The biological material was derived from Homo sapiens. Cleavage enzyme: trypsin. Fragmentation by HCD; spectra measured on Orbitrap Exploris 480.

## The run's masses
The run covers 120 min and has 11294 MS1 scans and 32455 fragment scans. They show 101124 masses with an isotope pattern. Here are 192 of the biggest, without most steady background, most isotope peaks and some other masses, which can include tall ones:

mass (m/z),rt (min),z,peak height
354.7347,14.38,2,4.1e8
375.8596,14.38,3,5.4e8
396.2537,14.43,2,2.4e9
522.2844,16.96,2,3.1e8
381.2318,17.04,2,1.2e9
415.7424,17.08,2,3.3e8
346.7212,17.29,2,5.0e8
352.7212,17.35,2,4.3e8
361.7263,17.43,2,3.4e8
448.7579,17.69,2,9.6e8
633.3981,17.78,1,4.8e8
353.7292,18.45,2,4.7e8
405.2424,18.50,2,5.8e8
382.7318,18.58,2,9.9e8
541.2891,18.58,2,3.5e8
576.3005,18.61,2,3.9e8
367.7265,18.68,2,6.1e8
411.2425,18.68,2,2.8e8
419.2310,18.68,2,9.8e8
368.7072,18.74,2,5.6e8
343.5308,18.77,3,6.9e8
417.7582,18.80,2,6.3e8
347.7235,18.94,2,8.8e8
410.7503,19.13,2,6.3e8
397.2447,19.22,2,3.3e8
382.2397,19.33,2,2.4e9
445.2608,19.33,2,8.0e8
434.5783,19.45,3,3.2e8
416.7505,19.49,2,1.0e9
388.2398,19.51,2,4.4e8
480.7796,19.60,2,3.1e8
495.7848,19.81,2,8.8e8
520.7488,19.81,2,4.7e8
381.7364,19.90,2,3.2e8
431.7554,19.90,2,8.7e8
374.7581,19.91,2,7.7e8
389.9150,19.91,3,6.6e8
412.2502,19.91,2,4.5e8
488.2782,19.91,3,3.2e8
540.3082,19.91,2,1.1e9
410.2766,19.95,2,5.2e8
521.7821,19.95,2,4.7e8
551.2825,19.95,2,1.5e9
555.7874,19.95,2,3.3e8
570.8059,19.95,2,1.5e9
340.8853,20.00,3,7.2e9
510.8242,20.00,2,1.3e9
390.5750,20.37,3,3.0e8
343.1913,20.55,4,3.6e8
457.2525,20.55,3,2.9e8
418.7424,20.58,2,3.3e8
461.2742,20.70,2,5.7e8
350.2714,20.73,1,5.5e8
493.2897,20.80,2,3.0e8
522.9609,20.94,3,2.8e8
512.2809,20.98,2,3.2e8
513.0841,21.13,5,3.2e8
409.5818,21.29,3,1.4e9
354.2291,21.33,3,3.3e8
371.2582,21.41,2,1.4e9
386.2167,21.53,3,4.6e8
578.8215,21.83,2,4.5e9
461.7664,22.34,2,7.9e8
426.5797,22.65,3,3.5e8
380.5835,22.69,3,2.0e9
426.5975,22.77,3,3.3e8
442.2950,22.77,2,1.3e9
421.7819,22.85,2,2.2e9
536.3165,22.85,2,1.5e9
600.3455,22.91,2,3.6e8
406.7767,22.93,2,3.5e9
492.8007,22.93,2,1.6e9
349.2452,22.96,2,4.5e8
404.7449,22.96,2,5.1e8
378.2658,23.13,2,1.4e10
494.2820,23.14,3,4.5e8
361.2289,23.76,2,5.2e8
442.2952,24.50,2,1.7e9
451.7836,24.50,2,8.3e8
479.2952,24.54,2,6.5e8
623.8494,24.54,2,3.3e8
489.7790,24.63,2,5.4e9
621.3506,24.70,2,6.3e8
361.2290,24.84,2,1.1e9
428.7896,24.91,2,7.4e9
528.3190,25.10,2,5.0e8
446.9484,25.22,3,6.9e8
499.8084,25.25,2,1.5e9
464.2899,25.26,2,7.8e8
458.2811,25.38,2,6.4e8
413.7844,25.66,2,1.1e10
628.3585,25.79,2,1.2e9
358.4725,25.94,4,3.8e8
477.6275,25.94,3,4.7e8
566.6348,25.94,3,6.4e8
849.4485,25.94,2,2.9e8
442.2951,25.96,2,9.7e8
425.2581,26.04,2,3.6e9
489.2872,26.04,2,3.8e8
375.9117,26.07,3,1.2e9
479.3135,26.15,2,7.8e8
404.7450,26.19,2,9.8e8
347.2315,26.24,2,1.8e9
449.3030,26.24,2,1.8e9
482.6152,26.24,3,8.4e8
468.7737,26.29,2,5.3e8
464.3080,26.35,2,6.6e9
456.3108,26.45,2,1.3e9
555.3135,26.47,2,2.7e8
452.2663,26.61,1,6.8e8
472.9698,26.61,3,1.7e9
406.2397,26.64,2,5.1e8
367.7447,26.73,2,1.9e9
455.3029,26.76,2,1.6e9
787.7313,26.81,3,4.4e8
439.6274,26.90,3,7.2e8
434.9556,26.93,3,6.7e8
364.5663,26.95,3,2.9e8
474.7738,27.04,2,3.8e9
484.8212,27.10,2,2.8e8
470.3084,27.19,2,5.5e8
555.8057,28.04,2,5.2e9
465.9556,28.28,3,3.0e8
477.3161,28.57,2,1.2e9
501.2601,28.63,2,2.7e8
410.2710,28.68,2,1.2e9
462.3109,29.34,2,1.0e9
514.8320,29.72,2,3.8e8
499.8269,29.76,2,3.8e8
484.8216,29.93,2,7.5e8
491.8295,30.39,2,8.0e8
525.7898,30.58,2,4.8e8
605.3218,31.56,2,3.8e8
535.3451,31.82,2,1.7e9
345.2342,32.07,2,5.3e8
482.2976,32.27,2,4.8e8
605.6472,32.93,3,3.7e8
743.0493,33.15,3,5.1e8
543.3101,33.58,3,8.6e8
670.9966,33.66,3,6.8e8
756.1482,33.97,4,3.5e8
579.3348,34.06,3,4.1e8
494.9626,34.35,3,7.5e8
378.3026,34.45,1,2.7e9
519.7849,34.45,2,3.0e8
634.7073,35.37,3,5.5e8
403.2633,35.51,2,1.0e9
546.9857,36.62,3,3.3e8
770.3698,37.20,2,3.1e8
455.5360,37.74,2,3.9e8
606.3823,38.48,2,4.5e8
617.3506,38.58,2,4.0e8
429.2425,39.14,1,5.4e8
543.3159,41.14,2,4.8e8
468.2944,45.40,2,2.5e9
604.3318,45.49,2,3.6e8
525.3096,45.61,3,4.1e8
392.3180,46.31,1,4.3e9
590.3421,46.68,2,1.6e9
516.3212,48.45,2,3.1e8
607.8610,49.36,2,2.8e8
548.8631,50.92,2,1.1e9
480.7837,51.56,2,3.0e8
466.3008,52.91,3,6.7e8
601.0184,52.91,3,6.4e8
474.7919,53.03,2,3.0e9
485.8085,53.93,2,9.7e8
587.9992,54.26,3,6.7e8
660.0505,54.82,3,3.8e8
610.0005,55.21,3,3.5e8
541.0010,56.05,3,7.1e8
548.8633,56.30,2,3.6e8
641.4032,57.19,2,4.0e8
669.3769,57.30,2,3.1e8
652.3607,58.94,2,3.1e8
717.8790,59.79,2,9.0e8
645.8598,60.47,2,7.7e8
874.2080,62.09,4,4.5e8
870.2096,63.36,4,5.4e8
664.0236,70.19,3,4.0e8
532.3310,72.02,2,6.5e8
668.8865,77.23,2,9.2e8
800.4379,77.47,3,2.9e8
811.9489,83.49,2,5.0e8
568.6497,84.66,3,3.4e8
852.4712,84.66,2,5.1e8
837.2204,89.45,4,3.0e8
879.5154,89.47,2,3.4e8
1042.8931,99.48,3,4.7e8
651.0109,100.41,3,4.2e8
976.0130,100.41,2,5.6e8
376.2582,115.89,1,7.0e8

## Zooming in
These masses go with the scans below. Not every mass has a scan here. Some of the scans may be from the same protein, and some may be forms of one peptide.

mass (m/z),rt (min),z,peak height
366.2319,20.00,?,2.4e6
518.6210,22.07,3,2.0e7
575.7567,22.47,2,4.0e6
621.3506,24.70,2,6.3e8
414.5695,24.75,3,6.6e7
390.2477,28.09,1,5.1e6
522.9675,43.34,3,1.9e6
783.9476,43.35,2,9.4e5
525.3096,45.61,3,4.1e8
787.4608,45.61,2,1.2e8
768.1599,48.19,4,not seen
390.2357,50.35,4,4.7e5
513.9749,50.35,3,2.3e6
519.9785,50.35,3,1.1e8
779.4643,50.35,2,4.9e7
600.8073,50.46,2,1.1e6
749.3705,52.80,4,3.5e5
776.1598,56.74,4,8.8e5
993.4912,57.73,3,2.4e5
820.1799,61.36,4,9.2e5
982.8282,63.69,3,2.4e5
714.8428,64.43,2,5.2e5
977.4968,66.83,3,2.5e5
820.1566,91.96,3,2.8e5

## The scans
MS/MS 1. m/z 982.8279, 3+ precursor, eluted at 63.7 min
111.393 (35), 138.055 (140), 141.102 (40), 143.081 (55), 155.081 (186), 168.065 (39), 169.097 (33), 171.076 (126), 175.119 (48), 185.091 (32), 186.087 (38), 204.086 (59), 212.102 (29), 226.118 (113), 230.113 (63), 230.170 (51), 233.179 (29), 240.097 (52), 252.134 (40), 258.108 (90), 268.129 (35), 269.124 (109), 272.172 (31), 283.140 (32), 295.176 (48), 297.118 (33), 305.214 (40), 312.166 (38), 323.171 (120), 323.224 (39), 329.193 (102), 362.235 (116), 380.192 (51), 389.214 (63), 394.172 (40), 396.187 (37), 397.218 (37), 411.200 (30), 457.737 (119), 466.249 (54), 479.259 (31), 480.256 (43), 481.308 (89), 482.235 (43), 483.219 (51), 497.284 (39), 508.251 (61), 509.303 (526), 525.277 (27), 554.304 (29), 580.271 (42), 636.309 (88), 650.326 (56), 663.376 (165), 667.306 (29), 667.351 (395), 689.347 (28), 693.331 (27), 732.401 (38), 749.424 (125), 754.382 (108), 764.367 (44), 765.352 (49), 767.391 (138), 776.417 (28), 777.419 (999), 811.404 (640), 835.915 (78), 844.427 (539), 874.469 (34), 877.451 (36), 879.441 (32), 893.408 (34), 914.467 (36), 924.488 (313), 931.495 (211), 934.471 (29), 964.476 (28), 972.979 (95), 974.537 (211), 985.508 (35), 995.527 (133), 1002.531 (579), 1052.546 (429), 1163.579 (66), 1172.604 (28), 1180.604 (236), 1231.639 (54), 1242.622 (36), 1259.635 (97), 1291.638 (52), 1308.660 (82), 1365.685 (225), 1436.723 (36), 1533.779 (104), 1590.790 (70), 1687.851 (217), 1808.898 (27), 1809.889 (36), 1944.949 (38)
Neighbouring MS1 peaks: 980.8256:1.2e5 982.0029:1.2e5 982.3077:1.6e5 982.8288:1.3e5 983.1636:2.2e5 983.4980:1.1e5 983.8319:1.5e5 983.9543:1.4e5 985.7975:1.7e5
Call: (+304.21)-GFPGNPGAP(+15.99)GSPGPAGQQGAIGSP(+15.99)GPAGPR
Probability correct: 75%
From: Collagen alpha-1(III) chain (COL3A1, P02461), if the peptide is right
Peaks accounted for: 141.102 = internal PA-CO, 143.081 = internal P(+15.99)G-CO, 155.081 = internal PG, 169.097 = internal PA, 171.076 = internal P(+15.99)G, 175.119 = y1, 185.091 = internal AP(+15.99), 186.087 = internal GQ, 212.102 = internal NP, 226.118 = internal PGA, 240.097 = internal P(+15.99)GS-H2O, 252.134 = internal PGP, 258.108 = internal P(+15.99)GS, 268.129 = internal P(+15.99)GP, 269.124 = internal PGN, 272.172 = y2, 283.140 = internal GPAG, 305.214 = tag ion, 312.166 = y3-NH3, 323.171 = internal PGPA, 329.193 = y3, 362.235 = b1, 380.192 = internal PGPAG, 396.187 = internal PGAP(+15.99)G, 480.256 = y5-NH3, 481.308 = a2, 482.235 = internal PAGQQ, 483.219 = internal PGAP(+15.99)GS, 497.284 = y5, 508.251 = internal PGPAGQ, 509.303 = b2, 554.304 = y6, 650.326 = y7-NH3, 663.376 = b4, 667.351 = y7, 749.424 = a5, 754.382 = y8, 767.391 = y17++, 777.419 = b5, 811.404 = y9, 835.915 = y19-NH3++, 844.427 = y19++, 874.469 = b6, 914.467 = b7-NH3, 924.488 = y10, 931.495 = b7, 972.979 = y22++, 974.537 = a8, 985.508 = b8-NH3, 995.527 = y11, 1002.531 = b8, 1052.546 = y12, 1163.579 = y13-NH3, 1172.604 = b10, 1180.604 = y13, 1231.639 = a11, 1259.635 = b11, 1291.638 = y14-NH3, 1308.660 = y14, 1365.685 = y15, 1436.723 = y16, 1533.779 = y17, 1590.790 = y18, 1687.851 = y19, 1944.949 = y22

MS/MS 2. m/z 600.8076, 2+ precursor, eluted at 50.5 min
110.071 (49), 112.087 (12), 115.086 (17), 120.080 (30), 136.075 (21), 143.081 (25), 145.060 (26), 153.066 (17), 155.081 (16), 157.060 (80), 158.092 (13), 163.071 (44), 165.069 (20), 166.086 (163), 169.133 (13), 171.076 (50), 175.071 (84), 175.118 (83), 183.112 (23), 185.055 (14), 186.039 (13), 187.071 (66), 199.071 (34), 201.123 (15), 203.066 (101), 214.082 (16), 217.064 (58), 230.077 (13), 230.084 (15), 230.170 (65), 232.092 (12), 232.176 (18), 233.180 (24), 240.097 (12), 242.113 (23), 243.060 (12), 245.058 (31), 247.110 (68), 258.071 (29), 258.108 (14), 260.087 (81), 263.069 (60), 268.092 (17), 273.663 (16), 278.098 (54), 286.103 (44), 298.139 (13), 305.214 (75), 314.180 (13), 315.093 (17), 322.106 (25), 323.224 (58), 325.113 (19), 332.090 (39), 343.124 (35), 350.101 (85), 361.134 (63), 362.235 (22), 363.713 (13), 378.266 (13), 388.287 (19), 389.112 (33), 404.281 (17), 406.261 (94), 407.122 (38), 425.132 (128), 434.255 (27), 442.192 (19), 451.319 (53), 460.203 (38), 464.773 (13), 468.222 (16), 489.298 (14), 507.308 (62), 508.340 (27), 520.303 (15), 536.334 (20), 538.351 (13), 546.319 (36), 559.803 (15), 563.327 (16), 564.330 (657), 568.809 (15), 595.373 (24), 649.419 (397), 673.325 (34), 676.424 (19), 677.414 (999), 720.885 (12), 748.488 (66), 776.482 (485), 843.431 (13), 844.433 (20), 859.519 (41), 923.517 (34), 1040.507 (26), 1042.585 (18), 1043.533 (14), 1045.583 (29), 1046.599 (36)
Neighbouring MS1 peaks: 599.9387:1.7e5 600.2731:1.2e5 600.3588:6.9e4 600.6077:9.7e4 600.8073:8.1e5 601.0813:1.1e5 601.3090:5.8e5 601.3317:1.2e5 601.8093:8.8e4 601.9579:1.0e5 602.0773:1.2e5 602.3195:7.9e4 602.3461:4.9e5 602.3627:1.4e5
Call: (+304.21)-TTGIVM(+15.99)DSG
Probability correct: 99%
From: Actin, cytoplasmic 1 (ACTB, P60709) (or a close relative)
Peaks accounted for: 145.060 = y2-H2O, 163.071 = y2, 175.071 = internal DS-CO, 185.055 = internal DS-H2O, 203.066 = internal DS, 247.110 = internal VM(+15.99), 260.087 = y3-H2O, 263.069 = internal M(+15.99)D, 278.098 = y3, 305.214 = tag ion, 332.090 = internal M(+15.99)DS-H2O, 350.101 = internal M(+15.99)DS, 361.134 = y4-CH4SO, 378.266 = a1, 406.261 = b1, 407.122 = y4-H2O, 425.132 = y4, 460.203 = y5-CH4SO, 489.298 = b2-H2O, 507.308 = b2, 536.334 = a3, 546.319 = b3-H2O, 564.330 = b3, 568.809 = prec-CH4SO++, 649.419 = a4, 677.414 = b4, 748.488 = a5, 776.482 = b5, 859.519 = b6-CH4SO, 923.517 = b6

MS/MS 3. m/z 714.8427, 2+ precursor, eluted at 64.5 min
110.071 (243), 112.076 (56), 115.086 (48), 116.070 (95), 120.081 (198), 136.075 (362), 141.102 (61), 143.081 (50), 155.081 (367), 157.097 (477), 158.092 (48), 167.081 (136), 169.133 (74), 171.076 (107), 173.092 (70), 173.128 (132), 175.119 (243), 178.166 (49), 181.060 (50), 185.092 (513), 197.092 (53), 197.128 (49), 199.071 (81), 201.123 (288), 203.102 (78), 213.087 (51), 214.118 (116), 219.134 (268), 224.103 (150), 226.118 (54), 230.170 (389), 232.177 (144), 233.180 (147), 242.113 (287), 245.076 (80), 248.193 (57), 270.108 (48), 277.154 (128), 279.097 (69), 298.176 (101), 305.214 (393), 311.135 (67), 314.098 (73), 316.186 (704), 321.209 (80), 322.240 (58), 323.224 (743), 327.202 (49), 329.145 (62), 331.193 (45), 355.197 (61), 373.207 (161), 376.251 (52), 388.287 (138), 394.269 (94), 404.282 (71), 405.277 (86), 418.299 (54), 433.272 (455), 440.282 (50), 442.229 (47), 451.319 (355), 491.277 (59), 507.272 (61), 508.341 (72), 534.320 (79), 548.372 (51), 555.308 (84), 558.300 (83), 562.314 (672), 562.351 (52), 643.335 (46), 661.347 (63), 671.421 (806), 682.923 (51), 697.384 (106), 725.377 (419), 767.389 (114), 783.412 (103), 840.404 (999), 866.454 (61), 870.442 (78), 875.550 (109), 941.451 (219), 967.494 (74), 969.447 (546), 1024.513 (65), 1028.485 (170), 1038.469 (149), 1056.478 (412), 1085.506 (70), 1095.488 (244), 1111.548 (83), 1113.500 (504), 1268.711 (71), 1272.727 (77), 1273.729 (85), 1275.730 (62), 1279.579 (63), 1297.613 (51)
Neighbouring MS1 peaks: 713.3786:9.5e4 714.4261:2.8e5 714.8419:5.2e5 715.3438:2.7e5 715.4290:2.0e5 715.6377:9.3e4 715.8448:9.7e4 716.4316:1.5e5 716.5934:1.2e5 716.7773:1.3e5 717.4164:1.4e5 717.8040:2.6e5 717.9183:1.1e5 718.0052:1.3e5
Call: (+304.21)-QEYDESGPSI
Probability correct: 99%
From: Actin, cytoplasmic 1 (ACTB, P60709) (or a close relative)
Peaks accounted for: 136.075 = imm. Y, 201.123 = y2-H2O, 219.134 = y2, 224.103 = internal SGP-H2O, 242.113 = internal SGP, 298.176 = y3-H2O, 305.214 = tag ion, 316.186 = y3, 329.145 = internal SGPS, 355.197 = y4-H2O, 373.207 = y4, 405.277 = a1, 433.272 = b1, 442.229 = y5-H2O, 534.320 = a2, 562.314 = b2, 697.384 = a3, 725.377 = b3, 840.404 = b4, 941.451 = a5, 969.447 = b5, 1028.485 = a6, 1038.469 = b6-H2O, 1056.478 = b6, 1085.506 = a7, 1095.488 = b7-H2O, 1113.500 = b7, 1279.579 = b9-H2O

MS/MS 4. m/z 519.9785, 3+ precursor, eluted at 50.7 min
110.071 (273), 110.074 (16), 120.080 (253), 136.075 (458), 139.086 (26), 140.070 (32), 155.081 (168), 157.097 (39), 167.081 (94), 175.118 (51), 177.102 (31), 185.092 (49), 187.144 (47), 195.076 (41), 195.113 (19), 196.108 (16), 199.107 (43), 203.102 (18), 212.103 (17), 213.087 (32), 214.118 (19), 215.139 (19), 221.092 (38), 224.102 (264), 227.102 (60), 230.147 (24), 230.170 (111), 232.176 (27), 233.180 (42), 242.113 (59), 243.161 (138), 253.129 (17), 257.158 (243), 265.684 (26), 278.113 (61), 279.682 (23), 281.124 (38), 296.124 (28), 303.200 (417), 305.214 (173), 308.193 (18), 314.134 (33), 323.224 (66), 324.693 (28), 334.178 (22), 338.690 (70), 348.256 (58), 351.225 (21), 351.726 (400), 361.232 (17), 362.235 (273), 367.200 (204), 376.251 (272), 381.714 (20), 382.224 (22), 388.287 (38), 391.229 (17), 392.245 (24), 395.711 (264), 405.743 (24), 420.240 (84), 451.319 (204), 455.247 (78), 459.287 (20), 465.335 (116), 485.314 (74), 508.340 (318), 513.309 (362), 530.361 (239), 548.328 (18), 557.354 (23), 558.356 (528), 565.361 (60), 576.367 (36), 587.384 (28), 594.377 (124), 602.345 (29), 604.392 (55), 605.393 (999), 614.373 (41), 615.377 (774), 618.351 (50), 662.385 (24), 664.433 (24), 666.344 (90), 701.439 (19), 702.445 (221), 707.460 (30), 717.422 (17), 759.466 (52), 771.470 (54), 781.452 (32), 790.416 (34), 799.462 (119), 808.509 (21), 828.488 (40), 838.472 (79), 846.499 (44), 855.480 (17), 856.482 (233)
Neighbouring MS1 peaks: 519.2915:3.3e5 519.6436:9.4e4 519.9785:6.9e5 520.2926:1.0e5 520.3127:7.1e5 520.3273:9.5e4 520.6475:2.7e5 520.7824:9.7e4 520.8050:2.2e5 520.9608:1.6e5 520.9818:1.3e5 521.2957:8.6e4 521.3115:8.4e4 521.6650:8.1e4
Call: (+304.21)-GPVGPSGPPGK(+304.21)
Probability correct: 99%
From: Collagen alpha-1(III) chain (COL3A1, P02461)
Peaks accounted for: 155.081 = internal GP, 157.097 = internal VG, 167.081 = internal PS-H2O, 185.092 = internal PS, 195.113 = internal PP, 224.102 = internal GPS-H2O, 242.113 = internal GPS, 303.200 = y3++, 305.214 = tag ion, 351.726 = y4++, 362.235 = b1, 451.319 = y1, 459.287 = b2, 508.340 = y2, 530.361 = a3, 558.356 = b3, 587.384 = y3-H2O, 605.393 = y3, 615.377 = b4, 702.445 = y4, 759.466 = y5, 771.470 = a6, 781.452 = b6-H2O, 799.462 = b6, 828.488 = y6-H2O, 838.472 = b7-H2O, 846.499 = y6, 856.482 = b7

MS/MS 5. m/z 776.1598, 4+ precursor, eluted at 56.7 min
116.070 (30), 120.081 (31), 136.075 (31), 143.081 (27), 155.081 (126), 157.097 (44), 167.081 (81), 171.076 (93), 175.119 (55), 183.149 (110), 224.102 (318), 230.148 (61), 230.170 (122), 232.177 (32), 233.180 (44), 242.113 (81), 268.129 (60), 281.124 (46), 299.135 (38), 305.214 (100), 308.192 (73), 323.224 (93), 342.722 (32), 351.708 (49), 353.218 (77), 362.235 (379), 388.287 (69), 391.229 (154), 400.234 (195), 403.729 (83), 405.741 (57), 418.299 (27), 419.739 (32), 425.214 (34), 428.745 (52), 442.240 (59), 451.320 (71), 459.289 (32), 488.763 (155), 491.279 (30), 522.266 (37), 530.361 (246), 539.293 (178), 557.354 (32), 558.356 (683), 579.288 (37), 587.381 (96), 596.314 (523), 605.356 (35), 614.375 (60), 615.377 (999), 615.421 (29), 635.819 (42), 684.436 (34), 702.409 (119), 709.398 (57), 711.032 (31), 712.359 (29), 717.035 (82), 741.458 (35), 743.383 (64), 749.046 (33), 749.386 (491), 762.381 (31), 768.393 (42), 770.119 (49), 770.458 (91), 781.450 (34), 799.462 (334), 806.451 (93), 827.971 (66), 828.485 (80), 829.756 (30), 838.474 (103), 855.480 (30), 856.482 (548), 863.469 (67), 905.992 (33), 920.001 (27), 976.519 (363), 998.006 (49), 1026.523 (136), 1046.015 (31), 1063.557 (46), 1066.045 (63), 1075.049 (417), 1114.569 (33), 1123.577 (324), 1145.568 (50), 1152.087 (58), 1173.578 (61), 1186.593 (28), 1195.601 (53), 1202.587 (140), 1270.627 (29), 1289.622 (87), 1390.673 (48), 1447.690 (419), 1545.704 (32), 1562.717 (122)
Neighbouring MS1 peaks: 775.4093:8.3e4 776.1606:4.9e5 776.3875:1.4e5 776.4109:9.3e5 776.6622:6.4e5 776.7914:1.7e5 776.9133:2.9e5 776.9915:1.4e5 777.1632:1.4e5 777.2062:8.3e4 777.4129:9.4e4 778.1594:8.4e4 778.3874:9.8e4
Call: none found

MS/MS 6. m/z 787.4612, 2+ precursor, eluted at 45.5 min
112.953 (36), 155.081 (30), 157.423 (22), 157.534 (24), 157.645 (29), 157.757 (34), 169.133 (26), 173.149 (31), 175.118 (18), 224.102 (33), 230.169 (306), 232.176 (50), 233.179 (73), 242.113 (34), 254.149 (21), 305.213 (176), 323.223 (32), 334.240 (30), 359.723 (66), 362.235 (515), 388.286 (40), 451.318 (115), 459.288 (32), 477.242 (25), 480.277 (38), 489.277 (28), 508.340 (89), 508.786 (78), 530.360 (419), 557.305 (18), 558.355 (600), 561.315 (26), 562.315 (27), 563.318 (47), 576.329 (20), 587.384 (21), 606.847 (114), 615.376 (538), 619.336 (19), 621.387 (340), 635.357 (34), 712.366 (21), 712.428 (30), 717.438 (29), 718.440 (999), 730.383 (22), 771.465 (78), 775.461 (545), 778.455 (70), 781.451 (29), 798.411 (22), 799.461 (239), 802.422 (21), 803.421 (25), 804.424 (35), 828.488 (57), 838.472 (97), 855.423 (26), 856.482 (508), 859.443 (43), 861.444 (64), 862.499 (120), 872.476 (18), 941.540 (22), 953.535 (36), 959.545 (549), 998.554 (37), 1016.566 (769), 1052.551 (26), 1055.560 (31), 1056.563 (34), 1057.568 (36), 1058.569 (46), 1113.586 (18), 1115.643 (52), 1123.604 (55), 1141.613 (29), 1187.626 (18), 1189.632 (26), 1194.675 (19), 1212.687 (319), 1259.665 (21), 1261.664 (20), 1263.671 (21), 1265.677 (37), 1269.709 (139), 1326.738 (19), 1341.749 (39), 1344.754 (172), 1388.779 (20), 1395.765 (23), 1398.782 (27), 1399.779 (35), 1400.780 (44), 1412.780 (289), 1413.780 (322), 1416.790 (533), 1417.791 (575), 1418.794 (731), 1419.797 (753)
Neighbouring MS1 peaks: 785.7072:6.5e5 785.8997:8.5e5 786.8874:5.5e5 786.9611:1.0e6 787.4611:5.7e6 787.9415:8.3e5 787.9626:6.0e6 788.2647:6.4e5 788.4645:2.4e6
Relative to scan 4, the neutral mass is about 15.99 Da heavier. The peaks in common include that scan's b1, b2, b3, b4, b6, b7, y1 and y2. Moved by the same mass: that scan's y3 to 621.387, y4 to 718.440, y5 to 775.461, y6 to 862.499.
Call: (+304.21)-GPVGPSGPP(+15.99)GK(+304.21)
Probability correct: 90%
From: Collagen alpha-1(III) chain (COL3A1, P02461)
Peaks accounted for: 155.081 = internal GP, 224.102 = internal GPS-H2O, 242.113 = internal GPS, 254.149 = internal PVG, 305.213 = tag ion, 334.240 = a1, 362.235 = b1, 451.318 = y1, 459.288 = b2, 480.277 = y7++, 508.340 = y2, 508.786 = y8++, 530.360 = a3, 558.355 = b3, 587.384 = a4, 606.847 = y10++, 615.376 = b4, 621.387 = y3, 712.428 = b5, 718.440 = y4, 771.465 = a6, 775.461 = y5, 778.455 = prec-H2O++, 781.451 = b6-H2O, 799.461 = b6, 828.488 = a7, 838.472 = b7-H2O, 856.482 = b7, 862.499 = y6, 941.540 = y7-H2O, 953.535 = b8, 959.545 = y7, 998.554 = y8-H2O, 1016.566 = y8, 1115.643 = y9, 1123.604 = b10, 1194.675 = y10-H2O, 1212.687 = y10

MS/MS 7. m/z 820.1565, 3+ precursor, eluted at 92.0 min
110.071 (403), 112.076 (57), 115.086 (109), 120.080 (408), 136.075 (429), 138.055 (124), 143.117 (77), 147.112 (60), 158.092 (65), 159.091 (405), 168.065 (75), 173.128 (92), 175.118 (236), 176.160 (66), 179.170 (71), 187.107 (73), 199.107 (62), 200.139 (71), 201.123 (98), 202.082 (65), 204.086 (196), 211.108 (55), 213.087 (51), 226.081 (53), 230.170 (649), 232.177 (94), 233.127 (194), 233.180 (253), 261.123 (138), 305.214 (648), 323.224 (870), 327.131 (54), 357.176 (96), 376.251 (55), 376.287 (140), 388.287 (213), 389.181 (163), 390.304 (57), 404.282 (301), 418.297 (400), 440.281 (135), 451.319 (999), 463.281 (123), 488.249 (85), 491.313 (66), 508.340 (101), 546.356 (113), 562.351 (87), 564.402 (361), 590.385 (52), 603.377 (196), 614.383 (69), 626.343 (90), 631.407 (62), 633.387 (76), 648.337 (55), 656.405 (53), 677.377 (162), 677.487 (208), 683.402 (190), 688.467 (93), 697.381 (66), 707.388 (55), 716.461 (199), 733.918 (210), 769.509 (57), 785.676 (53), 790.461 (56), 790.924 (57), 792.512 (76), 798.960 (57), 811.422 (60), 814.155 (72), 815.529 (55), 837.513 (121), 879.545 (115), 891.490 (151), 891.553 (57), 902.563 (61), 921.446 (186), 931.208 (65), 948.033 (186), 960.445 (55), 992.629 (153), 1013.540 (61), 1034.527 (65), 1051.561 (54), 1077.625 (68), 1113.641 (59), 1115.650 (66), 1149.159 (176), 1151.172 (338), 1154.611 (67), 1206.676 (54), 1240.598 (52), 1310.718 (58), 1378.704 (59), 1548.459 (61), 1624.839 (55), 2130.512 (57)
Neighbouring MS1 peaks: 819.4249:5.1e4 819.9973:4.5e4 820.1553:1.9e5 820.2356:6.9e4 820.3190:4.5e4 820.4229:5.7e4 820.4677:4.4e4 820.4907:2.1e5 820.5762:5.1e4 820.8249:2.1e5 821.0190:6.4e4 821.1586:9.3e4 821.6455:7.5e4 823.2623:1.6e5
Call: (+304.21)-VSADEDLK(+304.21)LSDLLK(+304.21)
Probability correct: 99%
From: Sorting nexin-6 (SNX6, Q9UNH7)
Peaks accounted for: 305.214 = tag ion, 376.287 = a1, 404.282 = b1, 451.319 = y1, 491.313 = b2, 562.351 = b3, 564.402 = y2, 677.377 = b4, 677.487 = y3, 733.918 = b8++, 769.509 = y8++, 790.461 = b9++, 792.512 = y4, 814.155 = prec-H2O+++, 879.545 = y5, 891.490 = b11++, 921.446 = b6, 948.033 = b12++, 992.629 = y6, 1034.527 = b7

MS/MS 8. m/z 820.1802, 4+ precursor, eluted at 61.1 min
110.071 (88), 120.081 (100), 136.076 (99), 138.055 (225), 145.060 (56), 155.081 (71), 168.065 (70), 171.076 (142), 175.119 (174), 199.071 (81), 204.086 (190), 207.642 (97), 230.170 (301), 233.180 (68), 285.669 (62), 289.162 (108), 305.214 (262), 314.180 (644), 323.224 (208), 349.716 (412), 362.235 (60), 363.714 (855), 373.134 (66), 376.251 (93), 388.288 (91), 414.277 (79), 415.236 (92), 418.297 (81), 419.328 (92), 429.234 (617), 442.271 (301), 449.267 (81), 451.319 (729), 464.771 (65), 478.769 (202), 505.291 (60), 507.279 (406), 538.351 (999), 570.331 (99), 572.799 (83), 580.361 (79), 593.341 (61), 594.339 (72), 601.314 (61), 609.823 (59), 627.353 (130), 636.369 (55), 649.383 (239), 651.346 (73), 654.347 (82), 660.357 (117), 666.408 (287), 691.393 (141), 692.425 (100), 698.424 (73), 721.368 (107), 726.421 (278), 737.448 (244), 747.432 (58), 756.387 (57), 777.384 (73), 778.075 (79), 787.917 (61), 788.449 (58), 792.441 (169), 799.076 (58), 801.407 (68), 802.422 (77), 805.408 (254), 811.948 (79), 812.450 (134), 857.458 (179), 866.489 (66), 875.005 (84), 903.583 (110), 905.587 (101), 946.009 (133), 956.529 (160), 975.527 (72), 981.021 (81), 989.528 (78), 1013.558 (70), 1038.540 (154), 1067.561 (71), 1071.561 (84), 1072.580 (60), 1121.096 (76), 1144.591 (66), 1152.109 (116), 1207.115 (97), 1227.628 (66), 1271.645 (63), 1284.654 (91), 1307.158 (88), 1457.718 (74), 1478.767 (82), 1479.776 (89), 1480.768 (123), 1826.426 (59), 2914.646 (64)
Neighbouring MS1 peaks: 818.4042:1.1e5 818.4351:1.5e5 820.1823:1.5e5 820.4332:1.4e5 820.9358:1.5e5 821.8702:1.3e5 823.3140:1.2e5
Call: no confident match

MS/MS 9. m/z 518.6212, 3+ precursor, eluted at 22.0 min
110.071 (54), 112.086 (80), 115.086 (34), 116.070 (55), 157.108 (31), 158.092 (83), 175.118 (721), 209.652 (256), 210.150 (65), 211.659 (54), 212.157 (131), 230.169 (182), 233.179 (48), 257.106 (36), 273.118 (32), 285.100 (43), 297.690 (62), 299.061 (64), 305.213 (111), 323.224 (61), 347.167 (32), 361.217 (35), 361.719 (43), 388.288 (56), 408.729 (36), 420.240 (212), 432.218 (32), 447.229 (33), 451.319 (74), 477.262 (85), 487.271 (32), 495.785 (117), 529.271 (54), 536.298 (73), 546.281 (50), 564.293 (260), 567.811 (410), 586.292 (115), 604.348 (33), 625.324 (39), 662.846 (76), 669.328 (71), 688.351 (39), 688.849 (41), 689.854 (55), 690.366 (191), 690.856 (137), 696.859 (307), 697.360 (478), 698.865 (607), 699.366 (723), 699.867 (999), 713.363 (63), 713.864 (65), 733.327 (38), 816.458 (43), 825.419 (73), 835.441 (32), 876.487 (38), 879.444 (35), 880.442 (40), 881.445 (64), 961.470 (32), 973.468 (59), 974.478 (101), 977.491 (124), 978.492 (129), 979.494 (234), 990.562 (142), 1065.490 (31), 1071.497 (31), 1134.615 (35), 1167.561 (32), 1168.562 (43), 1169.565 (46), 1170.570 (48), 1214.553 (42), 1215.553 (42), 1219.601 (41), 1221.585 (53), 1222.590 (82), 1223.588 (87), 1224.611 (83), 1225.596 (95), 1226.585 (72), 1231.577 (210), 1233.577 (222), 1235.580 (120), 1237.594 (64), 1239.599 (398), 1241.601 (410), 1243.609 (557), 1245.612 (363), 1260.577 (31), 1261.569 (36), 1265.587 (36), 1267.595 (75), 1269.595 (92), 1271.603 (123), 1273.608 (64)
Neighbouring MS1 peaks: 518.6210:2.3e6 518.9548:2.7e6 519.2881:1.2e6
Call: (+304.21)-DGSPGGK(+304.21)GDR
Probability correct: 95%
From: Collagen alpha-1(III) chain (COL3A1, P02461)
Peaks accounted for: 112.086 = imm. R-NH3, 157.108 = y1-H2O, 158.092 = y1-NH3, 175.118 = y1, 273.118 = y2-NH3, 305.213 = tag ion, 347.167 = y3, 420.240 = b1, 477.262 = b2, 487.271 = y7-NH3++, 495.785 = y7++, 536.298 = a3, 546.281 = b3-H2O, 564.293 = b3, 567.811 = y9++, 604.348 = b7++, 690.366 = b9++, 876.487 = y6-NH3, 990.562 = y7, 1134.615 = y9

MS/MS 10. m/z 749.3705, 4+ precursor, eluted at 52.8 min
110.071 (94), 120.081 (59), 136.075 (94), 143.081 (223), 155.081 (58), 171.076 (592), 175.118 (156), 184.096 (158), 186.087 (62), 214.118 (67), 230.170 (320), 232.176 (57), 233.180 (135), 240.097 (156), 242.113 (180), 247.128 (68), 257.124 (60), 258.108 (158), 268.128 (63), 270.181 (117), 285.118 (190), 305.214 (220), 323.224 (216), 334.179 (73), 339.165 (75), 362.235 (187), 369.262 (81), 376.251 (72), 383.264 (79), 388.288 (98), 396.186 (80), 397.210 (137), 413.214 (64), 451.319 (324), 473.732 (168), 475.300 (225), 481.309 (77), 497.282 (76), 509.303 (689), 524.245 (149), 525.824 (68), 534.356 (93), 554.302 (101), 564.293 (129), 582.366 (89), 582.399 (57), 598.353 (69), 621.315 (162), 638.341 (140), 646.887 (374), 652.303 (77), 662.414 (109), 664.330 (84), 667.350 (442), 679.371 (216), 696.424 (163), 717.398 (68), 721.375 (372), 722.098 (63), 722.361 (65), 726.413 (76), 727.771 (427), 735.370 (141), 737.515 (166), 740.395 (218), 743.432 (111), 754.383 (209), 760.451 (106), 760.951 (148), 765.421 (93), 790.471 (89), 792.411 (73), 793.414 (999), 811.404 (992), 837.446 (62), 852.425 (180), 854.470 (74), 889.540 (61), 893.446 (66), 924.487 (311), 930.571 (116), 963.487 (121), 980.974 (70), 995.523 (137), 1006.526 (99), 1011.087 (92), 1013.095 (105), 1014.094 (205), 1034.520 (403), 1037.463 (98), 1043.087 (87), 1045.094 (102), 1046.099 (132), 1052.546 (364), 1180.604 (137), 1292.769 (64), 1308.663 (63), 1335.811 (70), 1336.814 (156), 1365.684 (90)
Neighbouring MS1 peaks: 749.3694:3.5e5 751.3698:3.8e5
Call: (+304.21)-GFP(+15.99)GNP(+15.99)GAP(+15.99)GSP(+15.99)GPAGQQGAIGSP(+15.99)GPAGPR
Probability correct: 70%
From: Collagen alpha-1(III) chain (COL3A1, P02461), if the peptide is right
Peaks accounted for: 120.081 = imm. F, 175.118 = y1, 240.097 = internal P(+15.99)GS-H2O, 242.113 = internal P(+15.99)GA, 257.124 = internal AGQ, 258.108 = internal P(+15.99)GS, 268.128 = internal P(+15.99)GP, 285.118 = internal P(+15.99)GN, 305.214 = tag ion, 334.179 = y7++, 339.165 = internal P(+15.99)GPA, 362.235 = b1, 396.186 = internal P(+15.99)GPAG, 481.309 = a2, 497.282 = y5, 509.303 = b2, 524.245 = internal P(+15.99)GPAGQ, 554.302 = y6, 667.350 = y7, 679.371 = b4, 754.383 = y8, 765.421 = a5, 793.414 = b5, 811.404 = y9, 852.425 = y19++, 924.487 = y10, 963.487 = b7, 980.974 = y22++, 995.523 = y11, 1006.526 = a8, 1034.520 = b8, 1052.546 = y12, 1180.604 = y13, 1308.663 = y14, 1365.684 = y15

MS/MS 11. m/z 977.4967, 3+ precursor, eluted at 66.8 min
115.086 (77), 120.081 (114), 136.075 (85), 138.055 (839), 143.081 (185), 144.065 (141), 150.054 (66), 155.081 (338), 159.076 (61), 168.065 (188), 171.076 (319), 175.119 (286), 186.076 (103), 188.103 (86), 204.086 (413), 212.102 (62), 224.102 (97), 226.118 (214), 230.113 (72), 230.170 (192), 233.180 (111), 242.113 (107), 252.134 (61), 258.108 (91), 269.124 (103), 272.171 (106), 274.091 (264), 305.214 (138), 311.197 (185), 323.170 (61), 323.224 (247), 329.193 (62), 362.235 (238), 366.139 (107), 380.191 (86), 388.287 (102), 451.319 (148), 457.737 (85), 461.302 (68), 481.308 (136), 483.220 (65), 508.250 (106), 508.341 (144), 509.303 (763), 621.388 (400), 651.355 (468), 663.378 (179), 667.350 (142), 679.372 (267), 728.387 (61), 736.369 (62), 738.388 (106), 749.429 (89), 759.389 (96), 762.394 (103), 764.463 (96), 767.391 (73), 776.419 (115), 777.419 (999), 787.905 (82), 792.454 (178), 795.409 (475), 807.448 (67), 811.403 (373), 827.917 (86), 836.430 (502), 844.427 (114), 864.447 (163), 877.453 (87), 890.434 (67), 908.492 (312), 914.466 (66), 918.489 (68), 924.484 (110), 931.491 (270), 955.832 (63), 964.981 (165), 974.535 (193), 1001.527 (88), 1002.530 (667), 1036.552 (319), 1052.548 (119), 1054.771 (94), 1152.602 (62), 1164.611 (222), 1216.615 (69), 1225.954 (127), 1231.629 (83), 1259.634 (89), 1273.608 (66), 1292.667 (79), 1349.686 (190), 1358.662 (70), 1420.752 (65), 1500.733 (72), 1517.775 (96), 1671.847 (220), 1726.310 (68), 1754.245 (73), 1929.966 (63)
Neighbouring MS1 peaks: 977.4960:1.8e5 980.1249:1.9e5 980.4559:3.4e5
Call: (+304.21)-GFPGNPGAP(+15.99)GSPGPAGQQGAIGSPGPAGPR
Probability correct: 70%
From: Collagen alpha-1(III) chain (COL3A1, P02461), if the peptide is right
Peaks accounted for: 120.081 = imm. F, 143.081 = internal P(+15.99)G-CO, 155.081 = internal PG, 171.076 = internal P(+15.99)G, 175.119 = y1, 212.102 = internal NP, 226.118 = internal PGA, 242.113 = internal GAP(+15.99), 252.134 = internal PGP, 258.108 = internal P(+15.99)GS, 269.124 = internal PGN, 272.171 = y2, 305.214 = tag ion, 323.170 = internal PGPA, 329.193 = y3, 362.235 = b1, 380.191 = internal PGPAG, 481.308 = a2, 483.220 = internal PGAP(+15.99)GS, 508.250 = internal PGPAGQ, 509.303 = b2, 651.355 = y7, 663.378 = b4, 738.388 = y8, 749.429 = a5, 759.389 = y17++, 777.419 = b5, 787.905 = y18++, 795.409 = y9, 827.917 = y19-NH3++, 836.430 = y19++, 908.492 = y10, 914.466 = b7-NH3, 931.491 = b7, 964.981 = y22++, 974.535 = a8, 1002.530 = b8, 1036.552 = y12, 1164.611 = y13, 1231.629 = a11, 1259.634 = b11, 1292.667 = y14, 1349.686 = y15, 1517.775 = y17, 1671.847 = y19

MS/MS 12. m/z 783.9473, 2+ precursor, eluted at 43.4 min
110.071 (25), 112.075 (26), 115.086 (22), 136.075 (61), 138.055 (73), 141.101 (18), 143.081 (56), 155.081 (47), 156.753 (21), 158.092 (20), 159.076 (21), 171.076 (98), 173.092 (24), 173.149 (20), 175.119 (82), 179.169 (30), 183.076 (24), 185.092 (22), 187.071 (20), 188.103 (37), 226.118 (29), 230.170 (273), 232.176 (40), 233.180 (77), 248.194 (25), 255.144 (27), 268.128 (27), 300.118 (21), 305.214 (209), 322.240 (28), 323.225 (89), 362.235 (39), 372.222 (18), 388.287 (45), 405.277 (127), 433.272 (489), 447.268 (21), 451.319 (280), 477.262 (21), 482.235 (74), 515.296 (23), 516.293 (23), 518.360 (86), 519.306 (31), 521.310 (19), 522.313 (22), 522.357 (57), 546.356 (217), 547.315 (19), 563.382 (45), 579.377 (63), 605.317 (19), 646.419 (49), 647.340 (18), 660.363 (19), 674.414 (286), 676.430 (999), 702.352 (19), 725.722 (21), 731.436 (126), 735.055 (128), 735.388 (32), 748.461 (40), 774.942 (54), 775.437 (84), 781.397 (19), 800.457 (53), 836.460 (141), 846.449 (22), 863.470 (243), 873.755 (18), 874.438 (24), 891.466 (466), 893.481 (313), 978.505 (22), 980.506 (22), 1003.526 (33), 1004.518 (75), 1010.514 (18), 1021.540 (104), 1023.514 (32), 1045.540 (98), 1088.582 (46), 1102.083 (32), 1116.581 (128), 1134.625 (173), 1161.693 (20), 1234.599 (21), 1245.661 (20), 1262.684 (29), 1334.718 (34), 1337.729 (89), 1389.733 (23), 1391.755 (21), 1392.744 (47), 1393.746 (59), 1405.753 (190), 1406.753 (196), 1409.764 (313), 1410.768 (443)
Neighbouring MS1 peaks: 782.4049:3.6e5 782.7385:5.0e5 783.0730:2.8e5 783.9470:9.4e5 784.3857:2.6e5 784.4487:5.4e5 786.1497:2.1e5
Call: (+304.21)-QLQGC(+57.02)PGAK(+304.21)
Probability correct: 99%
From: SPARC-related modular calcium-binding protein 2 (SMOC2, Q9H3U7)
Peaks accounted for: 155.081 = internal PG, 226.118 = internal PGA, 305.214 = tag ion, 405.277 = a1, 433.272 = b1, 451.319 = y1, 518.360 = a2, 522.357 = y2, 546.356 = b2, 579.377 = y3, 646.419 = a3, 674.414 = b3, 676.430 = y4, 731.436 = b4, 774.942 = prec-H2O++, 775.437 = prec-NH3++, 836.460 = y5, 863.470 = a5, 874.438 = b5-NH3, 891.466 = b5, 893.481 = y6, 1004.518 = y7-NH3, 1021.540 = y7, 1045.540 = b7, 1088.582 = a8, 1116.581 = b8, 1134.625 = y8

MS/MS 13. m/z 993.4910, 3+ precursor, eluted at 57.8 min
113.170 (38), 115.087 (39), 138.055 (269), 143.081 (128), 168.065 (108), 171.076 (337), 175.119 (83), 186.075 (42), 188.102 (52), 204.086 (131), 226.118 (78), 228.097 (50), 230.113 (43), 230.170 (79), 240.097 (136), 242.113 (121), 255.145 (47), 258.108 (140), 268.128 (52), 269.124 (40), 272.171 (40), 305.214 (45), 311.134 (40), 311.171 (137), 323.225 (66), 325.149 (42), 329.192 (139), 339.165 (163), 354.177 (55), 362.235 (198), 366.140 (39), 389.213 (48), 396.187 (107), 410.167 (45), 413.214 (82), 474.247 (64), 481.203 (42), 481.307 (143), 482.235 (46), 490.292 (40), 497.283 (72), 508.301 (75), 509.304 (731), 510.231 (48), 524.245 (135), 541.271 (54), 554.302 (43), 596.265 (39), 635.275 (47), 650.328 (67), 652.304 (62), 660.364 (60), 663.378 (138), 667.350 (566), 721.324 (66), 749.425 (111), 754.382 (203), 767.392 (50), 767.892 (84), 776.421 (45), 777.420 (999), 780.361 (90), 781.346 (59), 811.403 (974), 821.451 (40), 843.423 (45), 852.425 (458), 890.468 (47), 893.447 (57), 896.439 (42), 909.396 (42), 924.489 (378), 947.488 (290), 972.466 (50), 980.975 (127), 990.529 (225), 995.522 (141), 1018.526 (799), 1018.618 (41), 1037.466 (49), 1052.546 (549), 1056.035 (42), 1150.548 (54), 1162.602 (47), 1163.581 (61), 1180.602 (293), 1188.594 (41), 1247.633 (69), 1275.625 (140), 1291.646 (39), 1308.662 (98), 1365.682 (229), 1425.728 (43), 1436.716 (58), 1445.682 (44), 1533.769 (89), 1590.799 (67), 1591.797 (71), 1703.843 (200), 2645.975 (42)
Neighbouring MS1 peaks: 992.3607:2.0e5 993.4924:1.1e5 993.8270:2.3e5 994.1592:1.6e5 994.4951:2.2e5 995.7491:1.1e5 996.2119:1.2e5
Call: (+304.21)-GFPGNP(+15.99)GAP(+15.99)GSP(+15.99)GPAGQQGAIGSP(+15.99)GPAGPR
Probability correct: 75%
From: Collagen alpha-1(III) chain (COL3A1, P02461), if the peptide is right
Peaks accounted for: 143.081 = internal P(+15.99)G-CO, 171.076 = internal P(+15.99)G, 175.119 = y1, 226.118 = internal GPA, 228.097 = internal NP(+15.99), 240.097 = internal P(+15.99)GS-H2O, 242.113 = internal P(+15.99)GA, 255.145 = y2-NH3, 258.108 = internal P(+15.99)GS, 268.128 = internal P(+15.99)GP, 269.124 = internal PGN, 272.171 = y2, 305.214 = tag ion, 329.192 = y3, 339.165 = internal P(+15.99)GPA, 354.177 = internal PAGQ, 362.235 = b1, 396.187 = internal P(+15.99)GPAG, 481.307 = a2, 482.235 = internal PAGQQ, 497.283 = y5, 509.304 = b2, 510.231 = internal PGNP(+15.99)GA, 524.245 = internal P(+15.99)GPAGQ, 554.302 = y6, 650.328 = y7-NH3, 663.378 = b4, 667.350 = y7, 749.425 = a5, 754.382 = y8, 767.392 = y17++, 767.892 = y17++ isotope, 777.420 = b5, 811.403 = y9, 843.423 = y19-H2O++, 852.425 = y19++, 890.468 = b6, 924.489 = y10, 947.488 = b7, 972.466 = y22-NH3++, 980.975 = y22++, 990.529 = a8, 995.522 = y11, 1018.526 = b8, 1052.546 = y12, 1162.602 = y13-H2O, 1163.581 = y13-NH3, 1180.602 = y13, 1188.594 = b10, 1247.633 = a11, 1275.625 = b11, 1291.646 = y14-NH3, 1308.662 = y14, 1365.682 = y15, 1436.716 = y16, 1445.682 = b13, 1533.769 = y17, 1590.799 = y18, 1591.797 = y18 isotope, 1703.843 = y19

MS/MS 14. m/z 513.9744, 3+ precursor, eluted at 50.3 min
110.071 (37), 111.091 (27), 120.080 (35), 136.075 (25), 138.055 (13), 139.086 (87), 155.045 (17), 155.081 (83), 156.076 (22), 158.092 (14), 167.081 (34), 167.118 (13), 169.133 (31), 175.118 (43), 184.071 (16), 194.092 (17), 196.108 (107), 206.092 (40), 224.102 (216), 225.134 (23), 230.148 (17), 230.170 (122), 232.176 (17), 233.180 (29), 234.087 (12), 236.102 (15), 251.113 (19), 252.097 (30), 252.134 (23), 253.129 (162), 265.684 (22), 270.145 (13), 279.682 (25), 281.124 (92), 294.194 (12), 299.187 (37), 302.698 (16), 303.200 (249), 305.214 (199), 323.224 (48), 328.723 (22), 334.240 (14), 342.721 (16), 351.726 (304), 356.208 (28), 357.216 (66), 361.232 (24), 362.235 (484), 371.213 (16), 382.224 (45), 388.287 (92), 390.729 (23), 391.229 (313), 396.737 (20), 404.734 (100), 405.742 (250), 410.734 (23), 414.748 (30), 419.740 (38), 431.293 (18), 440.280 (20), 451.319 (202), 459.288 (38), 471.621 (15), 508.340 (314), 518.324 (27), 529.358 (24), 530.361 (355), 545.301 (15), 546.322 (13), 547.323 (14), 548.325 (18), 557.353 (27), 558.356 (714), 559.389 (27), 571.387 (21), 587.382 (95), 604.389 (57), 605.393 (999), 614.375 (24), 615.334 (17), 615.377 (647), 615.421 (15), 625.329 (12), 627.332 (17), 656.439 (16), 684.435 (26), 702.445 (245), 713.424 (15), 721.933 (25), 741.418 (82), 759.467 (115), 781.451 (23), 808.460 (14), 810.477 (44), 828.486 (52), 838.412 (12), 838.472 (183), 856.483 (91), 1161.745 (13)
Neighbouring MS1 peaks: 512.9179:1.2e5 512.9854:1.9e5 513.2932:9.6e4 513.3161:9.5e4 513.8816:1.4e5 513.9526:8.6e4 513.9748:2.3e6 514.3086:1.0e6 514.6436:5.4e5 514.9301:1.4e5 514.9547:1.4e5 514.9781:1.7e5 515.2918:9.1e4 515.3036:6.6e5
Compared with scan 4, this peptide measures about 18.01 Da lighter. The peaks in common include scan 4's b4, y1, y2, y3, y3++, y4, y4++ and y5. Shifted by that mass: scan 4's b6 to 781.451, b7 to 838.472, y6 to 828.486.
Call: (+304.21)-GPVGPS(-18.01)GPPGK(+304.21)
Probability correct: 90%
From: Collagen alpha-1(III) chain (COL3A1, P02461)
Peaks accounted for: 139.086 = internal PS(-18.01)-CO, 155.081 = internal GP, 167.081 = internal PS(-18.01), 206.092 = internal GPS(-18.01)-H2O, 224.102 = internal GPS(-18.01), 252.134 = internal GPP, 281.124 = internal GPS(-18.01)G, 303.200 = y3++, 305.214 = tag ion, 334.240 = a1, 351.726 = y4++, 362.235 = b1, 405.742 = y6-H2O++, 414.748 = y6++, 431.293 = a2, 451.319 = y1, 459.288 = b2, 508.340 = y2, 530.361 = a3, 558.356 = b3, 587.382 = y3-H2O, 605.393 = y3, 615.377 = b4, 684.435 = y4-H2O, 702.445 = y4, 759.467 = y5, 781.451 = b6, 810.477 = y6-H2O, 828.486 = y6, 838.472 = b7

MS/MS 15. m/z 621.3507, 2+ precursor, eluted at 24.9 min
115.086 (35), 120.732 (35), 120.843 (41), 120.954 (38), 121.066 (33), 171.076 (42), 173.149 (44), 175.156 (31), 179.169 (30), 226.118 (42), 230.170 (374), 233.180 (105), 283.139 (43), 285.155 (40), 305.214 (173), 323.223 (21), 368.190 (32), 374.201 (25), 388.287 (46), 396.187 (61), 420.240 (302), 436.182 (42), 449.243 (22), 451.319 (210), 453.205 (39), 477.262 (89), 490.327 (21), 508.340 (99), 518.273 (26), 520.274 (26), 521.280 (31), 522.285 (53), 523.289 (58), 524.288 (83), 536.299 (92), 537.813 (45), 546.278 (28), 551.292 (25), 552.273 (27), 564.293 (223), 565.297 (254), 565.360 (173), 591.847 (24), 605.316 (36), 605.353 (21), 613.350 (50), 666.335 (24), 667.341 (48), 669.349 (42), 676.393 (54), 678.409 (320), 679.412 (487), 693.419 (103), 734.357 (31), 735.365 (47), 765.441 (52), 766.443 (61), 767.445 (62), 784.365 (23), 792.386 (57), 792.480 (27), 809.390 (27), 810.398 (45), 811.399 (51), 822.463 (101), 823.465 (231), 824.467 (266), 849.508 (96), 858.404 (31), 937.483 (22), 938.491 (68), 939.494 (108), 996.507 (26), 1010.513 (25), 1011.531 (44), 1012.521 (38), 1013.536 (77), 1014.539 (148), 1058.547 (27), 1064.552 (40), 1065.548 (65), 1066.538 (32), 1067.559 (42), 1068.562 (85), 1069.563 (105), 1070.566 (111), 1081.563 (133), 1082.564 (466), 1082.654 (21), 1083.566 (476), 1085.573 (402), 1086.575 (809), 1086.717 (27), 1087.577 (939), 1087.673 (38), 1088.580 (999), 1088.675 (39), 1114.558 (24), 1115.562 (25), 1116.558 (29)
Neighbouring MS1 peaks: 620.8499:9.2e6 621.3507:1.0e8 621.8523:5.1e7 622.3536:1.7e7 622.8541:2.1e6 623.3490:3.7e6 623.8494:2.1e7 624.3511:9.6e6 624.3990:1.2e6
Compared with scan 9, this peptide measures about 312.15 Da lighter. The peaks in common include scan 9's b1, b2 and b3. Moved by the same mass: that scan's y7 to 678.409 (y4 here), y9 to 822.463 (y6 here).
Call: (+304.21)-DGSP(+15.99)GGK(+304.21)
Probability correct: 90%
From: Collagen alpha-1(III) chain (COL3A1, P02461)
Peaks accounted for: 305.214 = tag ion, 420.240 = b1, 451.319 = y1, 477.262 = b2, 490.327 = y2-H2O, 508.340 = y2, 536.299 = a3, 546.278 = b3-H2O, 564.293 = b3, 565.360 = y3, 678.409 = y4, 734.357 = b5, 765.441 = y5, 822.463 = y6

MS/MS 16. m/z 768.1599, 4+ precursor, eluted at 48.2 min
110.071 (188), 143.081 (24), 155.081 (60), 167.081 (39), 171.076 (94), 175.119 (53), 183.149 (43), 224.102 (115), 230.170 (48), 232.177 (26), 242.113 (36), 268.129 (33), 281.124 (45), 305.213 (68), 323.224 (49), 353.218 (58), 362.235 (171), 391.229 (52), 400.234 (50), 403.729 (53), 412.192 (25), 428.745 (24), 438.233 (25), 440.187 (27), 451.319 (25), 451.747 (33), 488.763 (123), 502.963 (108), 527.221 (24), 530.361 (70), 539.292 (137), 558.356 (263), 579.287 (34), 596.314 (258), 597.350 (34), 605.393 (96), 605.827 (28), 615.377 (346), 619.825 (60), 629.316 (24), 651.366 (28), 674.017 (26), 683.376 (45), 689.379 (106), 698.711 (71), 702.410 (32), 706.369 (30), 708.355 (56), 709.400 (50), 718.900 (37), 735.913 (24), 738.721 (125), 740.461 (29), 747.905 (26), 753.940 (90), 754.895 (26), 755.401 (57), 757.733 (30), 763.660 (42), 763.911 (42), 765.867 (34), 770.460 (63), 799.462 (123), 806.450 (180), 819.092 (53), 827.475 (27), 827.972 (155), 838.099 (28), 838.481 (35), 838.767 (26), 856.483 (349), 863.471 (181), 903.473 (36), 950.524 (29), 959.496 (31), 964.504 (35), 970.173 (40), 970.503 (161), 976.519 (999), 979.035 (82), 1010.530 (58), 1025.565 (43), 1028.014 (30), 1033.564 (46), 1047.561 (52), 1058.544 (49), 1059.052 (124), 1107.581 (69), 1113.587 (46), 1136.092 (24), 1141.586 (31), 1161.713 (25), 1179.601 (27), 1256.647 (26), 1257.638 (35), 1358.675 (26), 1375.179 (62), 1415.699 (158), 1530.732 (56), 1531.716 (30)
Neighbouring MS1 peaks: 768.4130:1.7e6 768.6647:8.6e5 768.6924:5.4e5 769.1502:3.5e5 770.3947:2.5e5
Relative to scan 6, this peptide measures about 1495.70 Da heavier. The peaks in common include scan 6's b1, b3, b4, b6 and b7. Moved by the same mass, divided by the ion's charge: that scan's y8++ to 1256.647 (y24++ here).
Call: (+304.21)-GPVGPSGPPGK(+304.21)DGTSGHP(+15.99)GPIGPP(+15.99)GPR
Probability correct: 65%
From: Collagen alpha-1(III) chain (COL3A1, P02461), if the peptide is right
Peaks accounted for: 110.071 = imm. H, 143.081 = internal P(+15.99)G-CO, 155.081 = internal GP, 171.076 = internal P(+15.99)G, 175.119 = y1, 224.102 = internal GPS-H2O, 242.113 = internal GPS, 268.129 = internal P(+15.99)GP, 305.213 = tag ion, 362.235 = b1, 403.729 = y8++, 438.233 = internal PVGPS, 488.763 = y10++, 530.361 = a3, 539.292 = y5, 558.356 = b3, 579.287 = y6-NH3, 596.314 = y6, 615.377 = b4, 629.316 = y13++, 674.017 = y18+++, 698.711 = b17+++, 702.410 = internal PGK(+304.21)D, 706.369 = y19+++, 708.355 = y15++, 709.400 = y7, 738.721 = y20+++, 755.401 = b19+++, 757.733 = y21+++, 763.660 = prec-H2O++++, 763.911 = prec-NH3++++, 765.867 = y16++, 770.460 = b11++, 799.462 = b6, 806.450 = y8, 819.092 = y23+++, 827.972 = b12++, 838.099 = y24+++, 838.481 = b7-H2O, 856.483 = b7, 863.471 = y9, 903.473 = y26+++, 950.524 = b15++, 959.496 = y10-NH3, 976.519 = y10, 979.035 = b16++, 1010.530 = y18++, 1047.561 = b17++, 1059.052 = y19++, 1107.581 = y20++, 1113.587 = y11, 1136.092 = y21++, 1179.601 = y22++, 1256.647 = y24++, 1257.638 = y13, 1358.675 = y14, 1415.699 = y15, 1530.732 = y16

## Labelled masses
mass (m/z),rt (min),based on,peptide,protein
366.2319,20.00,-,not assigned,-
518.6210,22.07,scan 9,(+304.21)-DGSPGGK(+304.21)GDR,COL3A1
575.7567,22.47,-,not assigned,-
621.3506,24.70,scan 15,(+304.21)-DGSP(+15.99)GGK(+304.21),COL3A1
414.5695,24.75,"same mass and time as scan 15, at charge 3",(+304.21)-DGSP(+15.99)GGK(+304.21),COL3A1
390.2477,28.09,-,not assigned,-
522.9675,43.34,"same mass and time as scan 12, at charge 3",(+304.21)-QLQGC(+57.02)PGAK(+304.21),SMOC2
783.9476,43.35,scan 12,(+304.21)-QLQGC(+57.02)PGAK(+304.21),SMOC2
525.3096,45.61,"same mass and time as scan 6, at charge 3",(+304.21)-GPVGPSGPP(+15.99)GK(+304.21),COL3A1
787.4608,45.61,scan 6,(+304.21)-GPVGPSGPP(+15.99)GK(+304.21),COL3A1
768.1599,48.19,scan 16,(+304.21)-GPVGPSGPPGK(+304.21)DGTSGHP(+15.99)GPIGPP(+15.99)GPR (uncertain),"COL3A1, if the peptide is right"
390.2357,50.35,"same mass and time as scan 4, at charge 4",(+304.21)-GPVGPSGPPGK(+304.21),COL3A1
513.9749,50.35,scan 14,(+304.21)-GPVGPS(-18.01)GPPGK(+304.21),COL3A1
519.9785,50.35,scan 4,(+304.21)-GPVGPSGPPGK(+304.21),COL3A1
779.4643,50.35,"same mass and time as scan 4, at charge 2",(+304.21)-GPVGPSGPPGK(+304.21),COL3A1
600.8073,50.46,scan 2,(+304.21)-TTGIVM(+15.99)DSG,ACTB (or a close relative)
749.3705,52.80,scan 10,(+304.21)-GFP(+15.99)GNP(+15.99)GAP(+15.99)GSP(+15.99)GPAGQQGAIGSP(+15.99)GPAGPR (uncertain),"COL3A1, if the peptide is right"
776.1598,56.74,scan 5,not assigned,-
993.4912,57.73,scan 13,(+304.21)-GFPGNP(+15.99)GAP(+15.99)GSP(+15.99)GPAGQQGAIGSP(+15.99)GPAGPR (uncertain),"COL3A1, if the peptide is right"
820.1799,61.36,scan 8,not assigned,-
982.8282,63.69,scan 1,(+304.21)-GFPGNPGAP(+15.99)GSPGPAGQQGAIGSP(+15.99)GPAGPR (uncertain),"COL3A1, if the peptide is right"
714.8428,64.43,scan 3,(+304.21)-QEYDESGPSI,ACTB (or a close relative)
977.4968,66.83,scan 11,(+304.21)-GFPGNPGAP(+15.99)GSPGPAGQQGAIGSPGPAGPR (uncertain),"COL3A1, if the peptide is right"
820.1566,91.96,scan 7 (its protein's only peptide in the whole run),(+304.21)-VSADEDLK(+304.21)LSDLLK(+304.21),SNX6 (rests on one peptide)

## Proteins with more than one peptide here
- Scans 2 and 3: 2 peptides of Actin, cytoplasmic 1 (ACTB, P60709). These scans cover residues 148-156 and 360-369 of its 375 residues. Each could also come from a close relative.
- Scans 4, 6, 9, 14 and 15: 3 peptides of Collagen alpha-1(III) chain (COL3A1, P02461). These scans cover residues 1025-1034 and 1140-1150 of its 1466 residues. Scans 1, 10, 11, 13 and 16 may belong here too.